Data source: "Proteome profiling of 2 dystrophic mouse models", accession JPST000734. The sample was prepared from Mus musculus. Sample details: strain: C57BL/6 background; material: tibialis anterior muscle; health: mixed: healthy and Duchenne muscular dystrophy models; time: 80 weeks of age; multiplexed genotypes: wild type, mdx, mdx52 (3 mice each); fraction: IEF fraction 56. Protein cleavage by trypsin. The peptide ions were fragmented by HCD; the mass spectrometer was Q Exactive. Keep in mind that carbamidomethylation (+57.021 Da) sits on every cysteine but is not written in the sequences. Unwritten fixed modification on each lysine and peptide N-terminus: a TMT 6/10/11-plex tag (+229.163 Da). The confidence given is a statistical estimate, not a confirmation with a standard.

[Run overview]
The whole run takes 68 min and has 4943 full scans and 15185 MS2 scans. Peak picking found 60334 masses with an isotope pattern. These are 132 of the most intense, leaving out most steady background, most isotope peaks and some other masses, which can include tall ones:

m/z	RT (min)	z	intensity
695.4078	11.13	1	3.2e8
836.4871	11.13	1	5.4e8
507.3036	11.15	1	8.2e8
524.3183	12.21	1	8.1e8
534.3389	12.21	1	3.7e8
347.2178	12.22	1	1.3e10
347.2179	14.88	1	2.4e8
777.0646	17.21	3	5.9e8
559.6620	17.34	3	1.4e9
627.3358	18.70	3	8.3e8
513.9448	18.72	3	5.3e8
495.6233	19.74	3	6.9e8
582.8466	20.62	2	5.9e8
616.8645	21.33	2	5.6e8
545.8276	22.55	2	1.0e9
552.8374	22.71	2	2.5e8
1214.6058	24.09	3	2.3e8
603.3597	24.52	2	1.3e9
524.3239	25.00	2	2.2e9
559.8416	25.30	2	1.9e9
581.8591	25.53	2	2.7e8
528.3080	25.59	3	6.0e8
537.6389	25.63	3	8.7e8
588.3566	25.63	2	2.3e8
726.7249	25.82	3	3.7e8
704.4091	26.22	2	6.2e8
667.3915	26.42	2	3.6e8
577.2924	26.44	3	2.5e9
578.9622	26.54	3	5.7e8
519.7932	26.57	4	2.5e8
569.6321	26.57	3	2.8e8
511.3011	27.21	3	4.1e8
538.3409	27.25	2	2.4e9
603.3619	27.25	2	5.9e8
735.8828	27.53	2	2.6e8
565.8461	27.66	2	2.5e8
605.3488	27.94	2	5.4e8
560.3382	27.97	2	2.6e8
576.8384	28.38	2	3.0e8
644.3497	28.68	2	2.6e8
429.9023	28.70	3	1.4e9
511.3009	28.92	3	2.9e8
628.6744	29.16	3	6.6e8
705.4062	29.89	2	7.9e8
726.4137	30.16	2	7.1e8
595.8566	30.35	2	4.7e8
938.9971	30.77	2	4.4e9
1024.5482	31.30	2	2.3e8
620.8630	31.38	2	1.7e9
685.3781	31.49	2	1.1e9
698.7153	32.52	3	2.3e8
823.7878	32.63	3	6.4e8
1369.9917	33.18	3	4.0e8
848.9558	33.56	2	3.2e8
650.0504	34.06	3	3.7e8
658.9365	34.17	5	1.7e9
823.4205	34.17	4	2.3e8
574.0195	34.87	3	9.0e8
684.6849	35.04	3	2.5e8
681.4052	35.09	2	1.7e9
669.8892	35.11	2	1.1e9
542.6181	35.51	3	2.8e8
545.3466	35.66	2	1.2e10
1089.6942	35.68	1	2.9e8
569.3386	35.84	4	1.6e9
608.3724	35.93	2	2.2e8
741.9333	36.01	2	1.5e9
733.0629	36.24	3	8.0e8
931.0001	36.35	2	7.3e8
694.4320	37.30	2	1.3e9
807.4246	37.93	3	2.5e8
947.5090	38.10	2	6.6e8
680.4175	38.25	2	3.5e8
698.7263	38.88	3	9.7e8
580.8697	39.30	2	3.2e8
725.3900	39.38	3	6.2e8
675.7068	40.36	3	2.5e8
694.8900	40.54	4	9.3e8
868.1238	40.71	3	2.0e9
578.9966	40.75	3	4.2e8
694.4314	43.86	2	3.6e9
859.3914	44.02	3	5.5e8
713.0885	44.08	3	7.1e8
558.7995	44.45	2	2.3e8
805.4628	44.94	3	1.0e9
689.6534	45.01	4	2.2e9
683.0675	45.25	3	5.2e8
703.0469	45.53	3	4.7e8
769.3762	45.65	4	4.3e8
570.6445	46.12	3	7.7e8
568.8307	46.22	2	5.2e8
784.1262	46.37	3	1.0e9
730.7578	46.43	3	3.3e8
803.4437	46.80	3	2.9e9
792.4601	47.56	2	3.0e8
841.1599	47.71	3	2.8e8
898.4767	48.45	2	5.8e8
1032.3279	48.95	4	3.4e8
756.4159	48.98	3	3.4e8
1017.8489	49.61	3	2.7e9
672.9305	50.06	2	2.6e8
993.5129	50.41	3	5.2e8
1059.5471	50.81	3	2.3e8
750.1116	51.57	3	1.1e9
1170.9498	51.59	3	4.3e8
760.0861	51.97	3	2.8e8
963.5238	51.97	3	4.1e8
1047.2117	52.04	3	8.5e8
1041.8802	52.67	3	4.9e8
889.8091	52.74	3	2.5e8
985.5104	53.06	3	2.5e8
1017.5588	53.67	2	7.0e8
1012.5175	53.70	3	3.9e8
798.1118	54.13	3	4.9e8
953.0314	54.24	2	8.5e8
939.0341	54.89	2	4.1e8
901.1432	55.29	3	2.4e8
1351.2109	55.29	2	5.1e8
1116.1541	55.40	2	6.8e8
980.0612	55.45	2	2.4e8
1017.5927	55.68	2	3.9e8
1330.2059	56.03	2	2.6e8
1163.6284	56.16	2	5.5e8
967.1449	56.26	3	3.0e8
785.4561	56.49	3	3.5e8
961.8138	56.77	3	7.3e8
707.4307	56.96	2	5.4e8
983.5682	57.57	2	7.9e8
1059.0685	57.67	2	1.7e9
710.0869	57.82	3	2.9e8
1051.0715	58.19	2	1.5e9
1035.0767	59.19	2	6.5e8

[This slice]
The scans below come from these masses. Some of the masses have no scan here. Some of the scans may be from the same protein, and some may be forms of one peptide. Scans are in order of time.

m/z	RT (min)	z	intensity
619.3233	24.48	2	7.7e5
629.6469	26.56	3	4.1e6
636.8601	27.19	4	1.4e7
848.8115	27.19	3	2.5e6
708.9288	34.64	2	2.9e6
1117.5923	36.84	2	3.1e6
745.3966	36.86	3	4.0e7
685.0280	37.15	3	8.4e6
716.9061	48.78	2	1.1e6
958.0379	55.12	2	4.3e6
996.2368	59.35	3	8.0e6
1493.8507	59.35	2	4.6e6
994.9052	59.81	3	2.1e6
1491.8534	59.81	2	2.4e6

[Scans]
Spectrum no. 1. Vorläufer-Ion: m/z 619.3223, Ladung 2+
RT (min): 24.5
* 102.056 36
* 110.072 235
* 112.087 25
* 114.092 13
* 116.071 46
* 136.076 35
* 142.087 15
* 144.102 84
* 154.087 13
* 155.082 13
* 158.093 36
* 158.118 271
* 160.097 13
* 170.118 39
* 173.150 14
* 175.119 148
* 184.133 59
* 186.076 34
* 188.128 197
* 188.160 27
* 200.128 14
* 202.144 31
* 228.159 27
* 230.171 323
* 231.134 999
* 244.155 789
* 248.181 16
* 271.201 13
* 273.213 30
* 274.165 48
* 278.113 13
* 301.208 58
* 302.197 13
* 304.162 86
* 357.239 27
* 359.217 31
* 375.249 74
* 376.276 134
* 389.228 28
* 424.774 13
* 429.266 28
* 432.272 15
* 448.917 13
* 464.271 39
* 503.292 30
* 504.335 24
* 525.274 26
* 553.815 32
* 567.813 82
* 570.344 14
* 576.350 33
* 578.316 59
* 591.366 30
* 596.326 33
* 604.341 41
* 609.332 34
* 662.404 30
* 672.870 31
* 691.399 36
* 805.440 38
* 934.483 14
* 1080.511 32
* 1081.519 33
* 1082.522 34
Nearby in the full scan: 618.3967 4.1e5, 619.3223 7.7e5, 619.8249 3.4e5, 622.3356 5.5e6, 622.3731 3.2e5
First choice: AYNLNEER
How sure: 0.90
From: Protein CTLA-2-alpha (Ctla2a, P12399)
Fragment ions: y1 = 175.119 | y2 = 304.162 | b1 = 301.208 | b2 = 464.271 | b3 = 578.316 | b4 = 691.399 | b5 = 805.440 | b6 = 934.483 | y1-NH3 = 158.093 | a1 = 273.213 | E immonium = 102.056 | R-NH3 immonium = 112.087 | Y immonium = 136.076 | intact tag = 230.171

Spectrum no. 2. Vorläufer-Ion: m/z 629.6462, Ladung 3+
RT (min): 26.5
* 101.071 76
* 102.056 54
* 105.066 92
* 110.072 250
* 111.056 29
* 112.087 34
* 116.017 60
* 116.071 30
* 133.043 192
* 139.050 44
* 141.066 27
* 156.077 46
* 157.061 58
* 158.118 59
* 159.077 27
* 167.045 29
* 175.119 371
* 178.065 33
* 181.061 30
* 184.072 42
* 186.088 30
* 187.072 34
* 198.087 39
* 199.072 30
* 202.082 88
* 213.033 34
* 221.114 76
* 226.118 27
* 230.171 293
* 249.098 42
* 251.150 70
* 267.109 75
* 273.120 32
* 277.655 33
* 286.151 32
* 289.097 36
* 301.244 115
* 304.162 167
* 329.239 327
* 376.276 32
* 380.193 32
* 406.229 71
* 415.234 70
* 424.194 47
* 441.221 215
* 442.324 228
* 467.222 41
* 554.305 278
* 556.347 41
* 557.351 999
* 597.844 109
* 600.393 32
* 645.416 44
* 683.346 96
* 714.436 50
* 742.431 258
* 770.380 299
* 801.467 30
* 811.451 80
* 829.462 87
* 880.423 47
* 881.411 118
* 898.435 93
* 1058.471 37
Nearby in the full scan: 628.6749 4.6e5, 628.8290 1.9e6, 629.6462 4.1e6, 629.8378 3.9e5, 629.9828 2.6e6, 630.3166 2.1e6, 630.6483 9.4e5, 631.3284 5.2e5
First choice: VLDANSCQSELHER
How sure: 0.99
From: Serine/threonine-protein kinase MARK2 (Mark2, Q05512)
Fragment ions: y1 = 175.119 | y2 = 304.162 | y3 = 441.221 | y3^2 = 221.114 | y4 = 554.305 | y4^2 = 277.655 | y5 = 683.346 | y6 = 770.380 | y7 = 898.435 | y8 = 1058.471 | b1 = 329.239 | b2 = 442.324 | b3 = 557.351 | b5 = 742.431 | b6 = 829.462 | y2-H2O = 286.151 | y3-NH3 = 424.194 | y7-H2O = 880.423 | y7-NH3 = 881.411 | b6-H2O = 811.451 | a1 = 301.244 | a5 = 714.436 | a6 = 801.467 | internal-DA-CO = 159.077 | internal-NS-H2O = 184.072 | internal-AN = 186.088 | internal-DA = 187.072 | internal-NS = 202.082 | internal-HE-H2O = 249.098 | internal-LH = 251.150 | internal-HE = 267.109 | internal-ANS = 273.120 | internal-CQ = 289.097 | internal-ELH = 380.193 | internal-SELH = 467.222 | Q immonium = 101.071 | E immonium = 102.056 | H immonium = 110.072 | R-NH3 immonium = 112.087 | C(cam) immonium = 133.043 | intact tag = 230.171

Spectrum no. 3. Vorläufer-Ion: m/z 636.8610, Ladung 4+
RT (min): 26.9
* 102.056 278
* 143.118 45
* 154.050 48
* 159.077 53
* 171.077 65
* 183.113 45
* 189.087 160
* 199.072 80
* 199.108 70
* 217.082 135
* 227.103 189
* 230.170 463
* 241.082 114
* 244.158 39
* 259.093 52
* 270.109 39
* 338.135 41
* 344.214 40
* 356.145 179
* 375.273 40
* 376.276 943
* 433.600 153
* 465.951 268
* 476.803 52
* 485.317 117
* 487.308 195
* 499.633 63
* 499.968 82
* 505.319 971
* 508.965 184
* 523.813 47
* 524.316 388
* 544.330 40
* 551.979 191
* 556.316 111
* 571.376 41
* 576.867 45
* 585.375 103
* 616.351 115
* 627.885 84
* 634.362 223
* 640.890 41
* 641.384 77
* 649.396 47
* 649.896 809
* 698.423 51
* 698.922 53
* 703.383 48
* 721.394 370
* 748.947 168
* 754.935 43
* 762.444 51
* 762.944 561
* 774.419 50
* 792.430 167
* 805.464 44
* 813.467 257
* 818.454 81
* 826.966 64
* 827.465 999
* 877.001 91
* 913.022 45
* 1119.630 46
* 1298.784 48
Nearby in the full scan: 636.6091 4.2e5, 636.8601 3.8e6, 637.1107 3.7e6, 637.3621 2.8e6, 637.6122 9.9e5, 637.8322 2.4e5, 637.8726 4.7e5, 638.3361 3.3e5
First choice: KRPEVTEPEEVASEEK
How sure: 0.99
From: Monocarboxylate transporter 4 (Slc16a3, P57787)
Fragment ions: y1 = 376.276 | y2 = 505.319 | y3 = 634.362 | y4 = 721.394 | y5 = 792.430 | b4^2 = 485.317 | b6^2 = 585.375 | b7 = 1298.784 | b7^2 = 649.896 | b7^3 = 433.600 | b8^2 = 698.423 | b8^3 = 465.951 | b9^2 = 762.944 | b9^3 = 508.965 | b10^2 = 827.465 | b10^3 = 551.979 | b11^2 = 877.001 | y2-H2O = 487.308 | y2-H2O^2 = 244.158 | y3-H2O = 616.351 | y4-H2O = 703.383 | y5-H2O = 774.419 | b4-NH3^2 = 476.803 | b6-NH3^2 = 576.867 | b7-H2O^2 = 640.890 | b7-NH3^2 = 641.384 | b10-H2O^2 = 818.454 | internal-AS = 159.077 | internal-SE-CO = 189.087 | internal-SE-H2O = 199.072 | internal-PE-CO = 199.108 | internal-SE = 217.082 | internal-PE = 227.103 | internal-EE-H2O = 241.082 | internal-EE = 259.093 | internal-EPE-H2O = 338.135 | internal-EPE = 356.145 | E immonium = 102.056 | intact tag = 230.170 | b8^2+i = 698.922

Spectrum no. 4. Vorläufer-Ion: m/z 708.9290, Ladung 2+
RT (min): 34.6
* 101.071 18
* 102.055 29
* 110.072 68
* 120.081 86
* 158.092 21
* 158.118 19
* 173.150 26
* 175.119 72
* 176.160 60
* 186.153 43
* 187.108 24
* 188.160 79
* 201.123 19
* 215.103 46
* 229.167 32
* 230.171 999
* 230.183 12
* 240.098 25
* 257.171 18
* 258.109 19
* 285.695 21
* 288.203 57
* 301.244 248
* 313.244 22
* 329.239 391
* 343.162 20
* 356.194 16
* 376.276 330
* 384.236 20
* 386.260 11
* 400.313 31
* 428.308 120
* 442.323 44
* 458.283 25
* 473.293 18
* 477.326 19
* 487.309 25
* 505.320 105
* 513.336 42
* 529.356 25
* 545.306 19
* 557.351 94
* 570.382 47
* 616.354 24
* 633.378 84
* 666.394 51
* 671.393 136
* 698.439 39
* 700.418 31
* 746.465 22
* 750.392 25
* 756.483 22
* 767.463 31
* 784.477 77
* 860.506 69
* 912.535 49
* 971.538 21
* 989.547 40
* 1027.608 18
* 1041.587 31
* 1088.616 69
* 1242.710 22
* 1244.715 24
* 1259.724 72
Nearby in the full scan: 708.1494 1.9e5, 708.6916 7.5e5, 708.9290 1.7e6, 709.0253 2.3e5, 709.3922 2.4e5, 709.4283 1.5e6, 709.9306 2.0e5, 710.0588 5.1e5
First choice: VVENLQEK
How sure: 0.99
From: Junctional cadherin 5-associated protein (Jcad, Q5DTX6)
Fragment ions: y1 = 376.276 | y2 = 505.320 | y3 = 633.378 | y4 = 746.465 | y5 = 860.506 | y6 = 989.547 | y7 = 1088.616 | b1 = 329.239 | b2 = 428.308 | b3 = 557.351 | b4 = 671.393 | b5 = 784.477 | b6 = 912.535 | b7 = 1041.587 | y2-H2O = 487.309 | y3-NH3 = 616.354 | y6-H2O = 971.538 | a1 = 301.244 | a2 = 400.313 | a3 = 529.356 | a5 = 756.483 | prec-NH3^2 = 700.418 | internal-QE-H2O = 240.098 | internal-QE = 258.109 | internal-VEN = 343.162 | internal-NLQ = 356.194 | Q immonium = 101.071 | E immonium = 102.055 | intact tag = 230.171

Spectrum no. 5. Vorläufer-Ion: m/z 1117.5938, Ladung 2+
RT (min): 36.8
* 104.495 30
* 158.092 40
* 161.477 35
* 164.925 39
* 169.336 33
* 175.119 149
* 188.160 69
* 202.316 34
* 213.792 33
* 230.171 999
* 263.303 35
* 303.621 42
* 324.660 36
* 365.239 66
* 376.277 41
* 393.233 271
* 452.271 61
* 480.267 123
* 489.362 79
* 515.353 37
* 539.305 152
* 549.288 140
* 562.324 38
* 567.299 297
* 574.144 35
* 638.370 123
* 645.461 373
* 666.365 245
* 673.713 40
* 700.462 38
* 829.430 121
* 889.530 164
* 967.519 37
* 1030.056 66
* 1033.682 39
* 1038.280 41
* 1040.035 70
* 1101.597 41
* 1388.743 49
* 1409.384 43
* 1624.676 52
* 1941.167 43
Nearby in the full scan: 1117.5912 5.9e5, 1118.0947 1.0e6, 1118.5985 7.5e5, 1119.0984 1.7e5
First choice: YSSVYGASVSDEDLKR
How sure: 0.99
From: MICOS complex subunit Mic19 (Chchd3, Q9CRB9)
Fragment ions: y1 = 175.119 | y3 = 645.461 | y5 = 889.530 | b1 = 393.233 | b2 = 480.267 | b3 = 567.299 | b4 = 666.365 | b5 = 829.430 | y1-NH3 = 158.092 | y2-NH3 = 515.353 | b3-H2O = 549.288 | a1 = 365.239 | a2 = 452.271 | a3 = 539.305 | a4 = 638.370 | intact tag = 230.171

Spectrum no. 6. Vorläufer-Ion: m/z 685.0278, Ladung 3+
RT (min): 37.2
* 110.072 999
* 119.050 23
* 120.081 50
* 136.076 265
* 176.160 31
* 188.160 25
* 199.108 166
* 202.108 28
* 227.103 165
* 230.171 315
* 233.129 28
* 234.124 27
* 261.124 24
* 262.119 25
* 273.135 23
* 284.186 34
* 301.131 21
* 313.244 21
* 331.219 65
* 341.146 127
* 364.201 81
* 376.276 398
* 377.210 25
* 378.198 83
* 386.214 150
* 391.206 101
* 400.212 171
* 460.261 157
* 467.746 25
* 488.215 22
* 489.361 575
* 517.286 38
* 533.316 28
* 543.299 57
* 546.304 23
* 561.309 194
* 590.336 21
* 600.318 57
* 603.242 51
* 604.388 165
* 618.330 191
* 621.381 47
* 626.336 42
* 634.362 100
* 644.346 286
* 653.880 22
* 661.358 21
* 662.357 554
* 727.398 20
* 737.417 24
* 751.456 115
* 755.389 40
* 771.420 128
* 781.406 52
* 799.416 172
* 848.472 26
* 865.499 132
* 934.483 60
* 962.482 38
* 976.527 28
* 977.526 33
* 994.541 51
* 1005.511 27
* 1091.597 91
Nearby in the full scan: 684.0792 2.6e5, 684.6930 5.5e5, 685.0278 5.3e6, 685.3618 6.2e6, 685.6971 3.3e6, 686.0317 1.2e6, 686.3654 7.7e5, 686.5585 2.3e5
First choice: TETTHYPENFDLK
How sure: 0.99
From: DNA topoisomerase 3-beta-1 (Top3b, Q9Z321)
Fragment ions: y1 = 376.276 | y2 = 489.361 | y3 = 604.388 | y4 = 751.456 | y5 = 865.499 | y6 = 994.541 | y7 = 1091.597 | y7^2 = 546.304 | b1 = 331.219 | b2 = 460.261 | b3 = 561.309 | b4 = 662.357 | b5 = 799.416 | b5^2 = 400.212 | b6 = 962.482 | y5-NH3 = 848.472 | y6-H2O = 976.527 | b3-H2O = 543.299 | b4-H2O = 644.346 | b5-H2O = 781.406 | b5-H2O^2 = 391.206 | a3 = 533.316 | a4 = 634.362 | a5 = 771.420 | a6 = 934.483 | internal-PE-CO = 199.108 | internal-PE = 227.103 | internal-YP-CO = 233.129 | internal-NF-CO = 234.124 | internal-YP = 261.124 | internal-NF = 262.119 | internal-HY-CO = 273.135 | internal-HY = 301.131 | internal-PEN = 341.146 | internal-PENF = 488.215 | internal-PENFD = 603.242 | H immonium = 110.072 | F immonium = 120.081 | Y immonium = 136.076 | intact tag = 230.171 | y6-H2O+i = 977.526

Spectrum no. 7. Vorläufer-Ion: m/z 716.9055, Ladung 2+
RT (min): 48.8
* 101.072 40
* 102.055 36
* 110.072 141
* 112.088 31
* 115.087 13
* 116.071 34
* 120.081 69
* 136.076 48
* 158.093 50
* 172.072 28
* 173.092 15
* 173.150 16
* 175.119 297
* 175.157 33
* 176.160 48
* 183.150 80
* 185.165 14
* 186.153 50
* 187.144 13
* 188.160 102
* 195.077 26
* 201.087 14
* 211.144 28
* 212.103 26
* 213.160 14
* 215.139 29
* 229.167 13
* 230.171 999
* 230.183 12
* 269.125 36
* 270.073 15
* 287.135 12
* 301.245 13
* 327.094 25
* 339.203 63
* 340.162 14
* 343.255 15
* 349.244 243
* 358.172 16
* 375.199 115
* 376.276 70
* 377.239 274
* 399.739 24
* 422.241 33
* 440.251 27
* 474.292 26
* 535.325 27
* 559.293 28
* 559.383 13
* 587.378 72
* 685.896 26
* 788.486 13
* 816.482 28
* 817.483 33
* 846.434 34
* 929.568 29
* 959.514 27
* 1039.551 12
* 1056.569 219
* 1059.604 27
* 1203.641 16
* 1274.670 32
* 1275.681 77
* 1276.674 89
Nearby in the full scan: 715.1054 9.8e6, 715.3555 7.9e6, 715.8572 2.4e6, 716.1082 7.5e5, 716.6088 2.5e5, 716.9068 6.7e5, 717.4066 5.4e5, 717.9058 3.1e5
First choice: FPIQTLEAER
How sure: 0.99
From: Apolipoprotein B receptor (Apobr, Q8VBT6)
Fragment ions: y1 = 175.119 | y3 = 375.199 | y7 = 846.434 | y8 = 959.514 | y9 = 1056.569 | b1 = 377.239 | b2 = 474.292 | b3 = 587.378 | b5 = 816.482 | b6 = 929.568 | y1-NH3 = 158.093 | y2-NH3 = 287.135 | y3-NH3 = 358.172 | y9-NH3 = 1039.551 | a1 = 349.244 | a3 = 559.383 | a5 = 788.486 | internal-PIQ = 339.203 | internal-PIQT = 440.251 | Q immonium = 101.072 | E immonium = 102.055 | R-NH3 immonium = 112.088 | F immonium = 120.081 | intact tag = 230.171

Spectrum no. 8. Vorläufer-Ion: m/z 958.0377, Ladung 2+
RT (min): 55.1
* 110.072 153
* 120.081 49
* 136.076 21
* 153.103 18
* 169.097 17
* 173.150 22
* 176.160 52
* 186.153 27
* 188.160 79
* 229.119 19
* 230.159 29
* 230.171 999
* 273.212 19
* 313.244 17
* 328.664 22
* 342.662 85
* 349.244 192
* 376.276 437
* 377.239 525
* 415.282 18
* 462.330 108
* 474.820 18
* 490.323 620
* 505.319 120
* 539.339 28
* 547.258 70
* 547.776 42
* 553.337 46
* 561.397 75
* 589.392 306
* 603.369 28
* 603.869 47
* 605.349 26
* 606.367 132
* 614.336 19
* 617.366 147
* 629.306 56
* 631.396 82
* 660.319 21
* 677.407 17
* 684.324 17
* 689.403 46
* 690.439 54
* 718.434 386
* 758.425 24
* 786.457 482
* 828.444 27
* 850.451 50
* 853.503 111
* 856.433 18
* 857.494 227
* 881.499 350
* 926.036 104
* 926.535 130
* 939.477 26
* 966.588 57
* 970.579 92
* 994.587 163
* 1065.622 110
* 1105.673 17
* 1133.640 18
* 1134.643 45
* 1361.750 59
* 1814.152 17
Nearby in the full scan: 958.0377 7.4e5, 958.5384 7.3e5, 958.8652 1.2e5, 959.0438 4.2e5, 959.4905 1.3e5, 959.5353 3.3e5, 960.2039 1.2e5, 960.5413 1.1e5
First choice: FLVEYIAPM[Oxidation]TEK
How sure: 0.99
From: Procollagen-lysine,2-oxoglutarate 5-dioxygenase 1 (Plod1, Q9R0E2)
Fragment ions: y1 = 376.276 | y2 = 505.319 | y3 = 606.367 | y5 = 850.451 | b1 = 377.239 | b2 = 490.323 | b3 = 589.392 | b4 = 718.434 | b5 = 881.499 | b6 = 994.587 | b7 = 1065.622 | y4-CH4SO = 689.403 | y5-CH4SO = 786.457 | y6-CH4SO = 857.494 | y7-CH4SO = 970.579 | y8-CH4SO = 1133.640 | y10-CH4SO = 1361.750 | a1 = 349.244 | a2 = 462.330 | a3 = 561.397 | a4 = 690.439 | a5 = 853.503 | a6 = 966.588 | prec-CH4SO^2 = 926.036 | internal-AP = 169.097 | internal-VE = 229.119 | F immonium = 120.081 | Y immonium = 136.076 | intact tag = 230.171 | prec-CH4SO^2+i = 926.535

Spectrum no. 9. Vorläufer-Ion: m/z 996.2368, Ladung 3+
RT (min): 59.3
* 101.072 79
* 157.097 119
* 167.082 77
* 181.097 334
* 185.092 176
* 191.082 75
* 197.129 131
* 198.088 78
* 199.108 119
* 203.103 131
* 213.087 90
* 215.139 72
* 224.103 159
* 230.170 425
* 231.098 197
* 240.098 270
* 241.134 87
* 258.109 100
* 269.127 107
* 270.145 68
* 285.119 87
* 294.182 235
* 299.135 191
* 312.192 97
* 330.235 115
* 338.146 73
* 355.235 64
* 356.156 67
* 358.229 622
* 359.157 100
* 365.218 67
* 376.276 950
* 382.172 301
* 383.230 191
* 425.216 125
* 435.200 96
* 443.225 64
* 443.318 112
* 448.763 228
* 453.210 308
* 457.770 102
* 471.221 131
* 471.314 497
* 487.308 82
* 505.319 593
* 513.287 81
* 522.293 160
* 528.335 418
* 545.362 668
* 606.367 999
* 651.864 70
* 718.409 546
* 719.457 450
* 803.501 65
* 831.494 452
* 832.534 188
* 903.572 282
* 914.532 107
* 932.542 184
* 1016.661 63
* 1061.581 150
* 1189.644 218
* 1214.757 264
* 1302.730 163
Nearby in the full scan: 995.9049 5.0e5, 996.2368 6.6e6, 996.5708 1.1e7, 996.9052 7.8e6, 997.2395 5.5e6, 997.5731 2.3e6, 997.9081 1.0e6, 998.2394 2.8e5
First choice: QIGW[Trp->Kynurenin]LTEQLPSGGTAPTLALLTEK
How sure: 0.90
From: Alpha-1-syntrophin (Snta1, Q61234)
Fragment ions: y1 = 376.276 | y2 = 505.319 | y3 = 606.367 | y4 = 719.457 | y5 = 832.534 | y6 = 903.572 | y7 = 1016.661 | y9 = 1214.757 | b1 = 358.229 | b2 = 471.314 | b3 = 528.335 | b4 = 718.409 | b5 = 831.494 | b6 = 932.542 | b7 = 1061.581 | b8 = 1189.644 | b9 = 1302.730 | y2-H2O = 487.308 | b6-H2O = 914.532 | a1 = 330.235 | a2 = 443.318 | a5 = 803.501 | internal-PS-CO = 157.097 | internal-PS-H2O = 167.082 | internal-PT-H2O = 181.097 | internal-PS = 185.092 | internal-LT-H2O = 197.129 | internal-PT = 199.108 | internal-TE-CO = 203.103 | internal-TE-H2O = 213.087 | internal-LT = 215.139 | internal-TE = 231.098 | internal-EQ-H2O = 240.098 | internal-EQ = 258.109 | internal-TAP = 270.145 | internal-PTL-H2O = 294.182 | internal-PSGG = 299.135 | internal-PTL = 312.192 | internal-TEQ = 359.157 | internal-APTL = 383.230 | internal-PSGGTA = 471.221 | Q immonium = 101.072 | intact tag = 230.170

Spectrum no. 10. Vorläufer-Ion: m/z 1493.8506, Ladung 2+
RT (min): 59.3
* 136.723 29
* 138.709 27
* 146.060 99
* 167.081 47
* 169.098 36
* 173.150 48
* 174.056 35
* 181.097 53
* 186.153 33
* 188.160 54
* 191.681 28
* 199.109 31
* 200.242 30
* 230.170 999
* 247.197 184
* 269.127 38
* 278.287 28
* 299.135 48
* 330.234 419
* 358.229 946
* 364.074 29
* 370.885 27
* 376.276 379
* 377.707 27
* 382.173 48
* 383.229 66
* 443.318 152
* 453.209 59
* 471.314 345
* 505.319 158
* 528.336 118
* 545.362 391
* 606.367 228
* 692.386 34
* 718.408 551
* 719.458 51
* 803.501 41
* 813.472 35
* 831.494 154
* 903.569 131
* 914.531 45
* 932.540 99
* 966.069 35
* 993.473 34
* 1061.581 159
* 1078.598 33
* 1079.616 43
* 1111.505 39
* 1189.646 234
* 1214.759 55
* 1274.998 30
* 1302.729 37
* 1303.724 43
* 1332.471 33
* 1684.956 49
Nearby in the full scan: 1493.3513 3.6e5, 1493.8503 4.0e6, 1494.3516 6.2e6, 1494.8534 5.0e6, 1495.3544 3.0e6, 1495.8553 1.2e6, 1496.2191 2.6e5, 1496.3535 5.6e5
Same neutral mass as scan 9, in a different charge state and at about the same time. Shared peaks include scan 9's b8, b9, y1, y2, y3, y4, y6 and y9.
First choice: QIGW[Trp->Kynurenin]LTEQLPSGGTAPTLALLTEK
How sure: 0.90
From: Alpha-1-syntrophin (Snta1, Q61234)
Fragment ions: y1 = 376.276 | y2 = 505.319 | y3 = 606.367 | y4 = 719.458 | y6 = 903.569 | y9 = 1214.759 | y15 = 1684.956 | y19^2 = 1078.598 | b1 = 358.229 | b2 = 471.314 | b3 = 528.336 | b4 = 718.408 | b5 = 831.494 | b6 = 932.540 | b7 = 1061.581 | b8 = 1189.646 | b9 = 1302.729 | b6-H2O = 914.531 | a1 = 330.234 | a2 = 443.318 | a5 = 803.501 | internal-AP = 169.098 | internal-PT-H2O = 181.097 | internal-PT = 199.109 | internal-PSGG = 299.135 | internal-APTL = 383.229 | intact tag = 230.170 | b9+i = 1303.724

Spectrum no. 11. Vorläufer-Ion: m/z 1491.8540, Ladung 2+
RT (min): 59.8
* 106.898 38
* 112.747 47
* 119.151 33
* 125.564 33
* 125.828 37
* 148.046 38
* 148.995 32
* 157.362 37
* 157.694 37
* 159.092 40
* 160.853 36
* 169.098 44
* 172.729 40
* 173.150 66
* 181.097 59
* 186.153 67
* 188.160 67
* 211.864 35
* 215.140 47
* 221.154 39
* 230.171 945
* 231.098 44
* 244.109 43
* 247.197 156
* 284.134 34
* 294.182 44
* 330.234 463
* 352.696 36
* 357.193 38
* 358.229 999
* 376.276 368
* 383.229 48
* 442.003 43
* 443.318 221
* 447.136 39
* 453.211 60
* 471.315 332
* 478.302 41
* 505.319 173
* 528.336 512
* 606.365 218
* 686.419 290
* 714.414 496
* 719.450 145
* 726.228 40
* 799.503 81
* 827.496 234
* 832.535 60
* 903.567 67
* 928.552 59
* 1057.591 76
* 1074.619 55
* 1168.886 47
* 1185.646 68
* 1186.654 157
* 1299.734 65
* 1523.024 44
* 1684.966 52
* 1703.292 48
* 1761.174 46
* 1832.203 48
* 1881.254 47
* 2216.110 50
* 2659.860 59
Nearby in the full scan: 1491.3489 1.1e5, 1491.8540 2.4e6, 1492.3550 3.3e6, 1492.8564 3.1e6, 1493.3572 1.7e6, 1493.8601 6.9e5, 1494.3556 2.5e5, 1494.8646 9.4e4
Relative to scan 10, this peptide measures about 3.99 Da lighter. Shared peaks include that scan's b2, b3, y1, y2, y3, y4, y6 and y15. Shifted by that mass: that scan's b4 to 714.414, b5 to 827.496, b6 to 928.552, b7 to 1057.591, b8 to 1185.646.
First choice: QIGWLTEQLPSGGTAPTLALLTEK
How sure: 0.99
From: Alpha-1-syntrophin (Snta1, Q61234)
Fragment ions: y1 = 376.276 | y2 = 505.319 | y3 = 606.365 | y4 = 719.450 | y5 = 832.535 | y6 = 903.567 | y15 = 1684.966 | b1 = 358.229 | b2 = 471.315 | b3 = 528.336 | b4 = 714.414 | b5 = 827.496 | b6 = 928.552 | b7 = 1057.591 | b8 = 1185.646 | a1 = 330.234 | a2 = 443.318 | a4 = 686.419 | a5 = 799.503 | internal-AP = 169.098 | internal-LT = 215.140 | internal-TE = 231.098 | internal-GW = 244.109 | internal-IGW = 357.193 | internal-APTL = 383.229 | W immonium = 159.092 | intact tag = 230.171

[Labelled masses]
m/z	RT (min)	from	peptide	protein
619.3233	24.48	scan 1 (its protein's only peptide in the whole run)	AYNLNEER	Ctla2a (rests on one peptide)
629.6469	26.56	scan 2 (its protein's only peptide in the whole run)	VLDANSCQSELHER	Mark2 (rests on one peptide)
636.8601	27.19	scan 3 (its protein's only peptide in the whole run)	KRPEVTEPEEVASEEK	Slc16a3 (rests on one peptide)
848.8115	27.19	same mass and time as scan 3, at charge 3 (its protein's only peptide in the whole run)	KRPEVTEPEEVASEEK	Slc16a3 (rests on one peptide)
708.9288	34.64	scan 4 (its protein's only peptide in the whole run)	VVENLQEK	Jcad (rests on one peptide)
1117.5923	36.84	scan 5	YSSVYGASVSDEDLKR	Chchd3
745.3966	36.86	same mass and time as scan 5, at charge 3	YSSVYGASVSDEDLKR	Chchd3
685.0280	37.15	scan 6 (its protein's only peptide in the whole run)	TETTHYPENFDLK	Top3b (rests on one peptide)
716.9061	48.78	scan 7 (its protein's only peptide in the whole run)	FPIQTLEAER	Apobr (rests on one peptide)
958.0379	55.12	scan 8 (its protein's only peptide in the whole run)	FLVEYIAPM[Oxidation]TEK	Plod1 (rests on one peptide)
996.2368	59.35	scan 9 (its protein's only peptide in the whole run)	QIGW[Trp->Kynurenin]LTEQLPSGGTAPTLALLTEK	Snta1 (rests on one peptide)
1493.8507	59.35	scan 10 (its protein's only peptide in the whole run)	QIGW[Trp->Kynurenin]LTEQLPSGGTAPTLALLTEK	Snta1 (rests on one peptide)
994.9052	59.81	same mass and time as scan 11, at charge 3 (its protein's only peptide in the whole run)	QIGWLTEQLPSGGTAPTLALLTEK	Snta1 (rests on one peptide)
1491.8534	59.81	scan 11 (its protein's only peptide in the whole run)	QIGWLTEQLPSGGTAPTLALLTEK	Snta1 (rests on one peptide)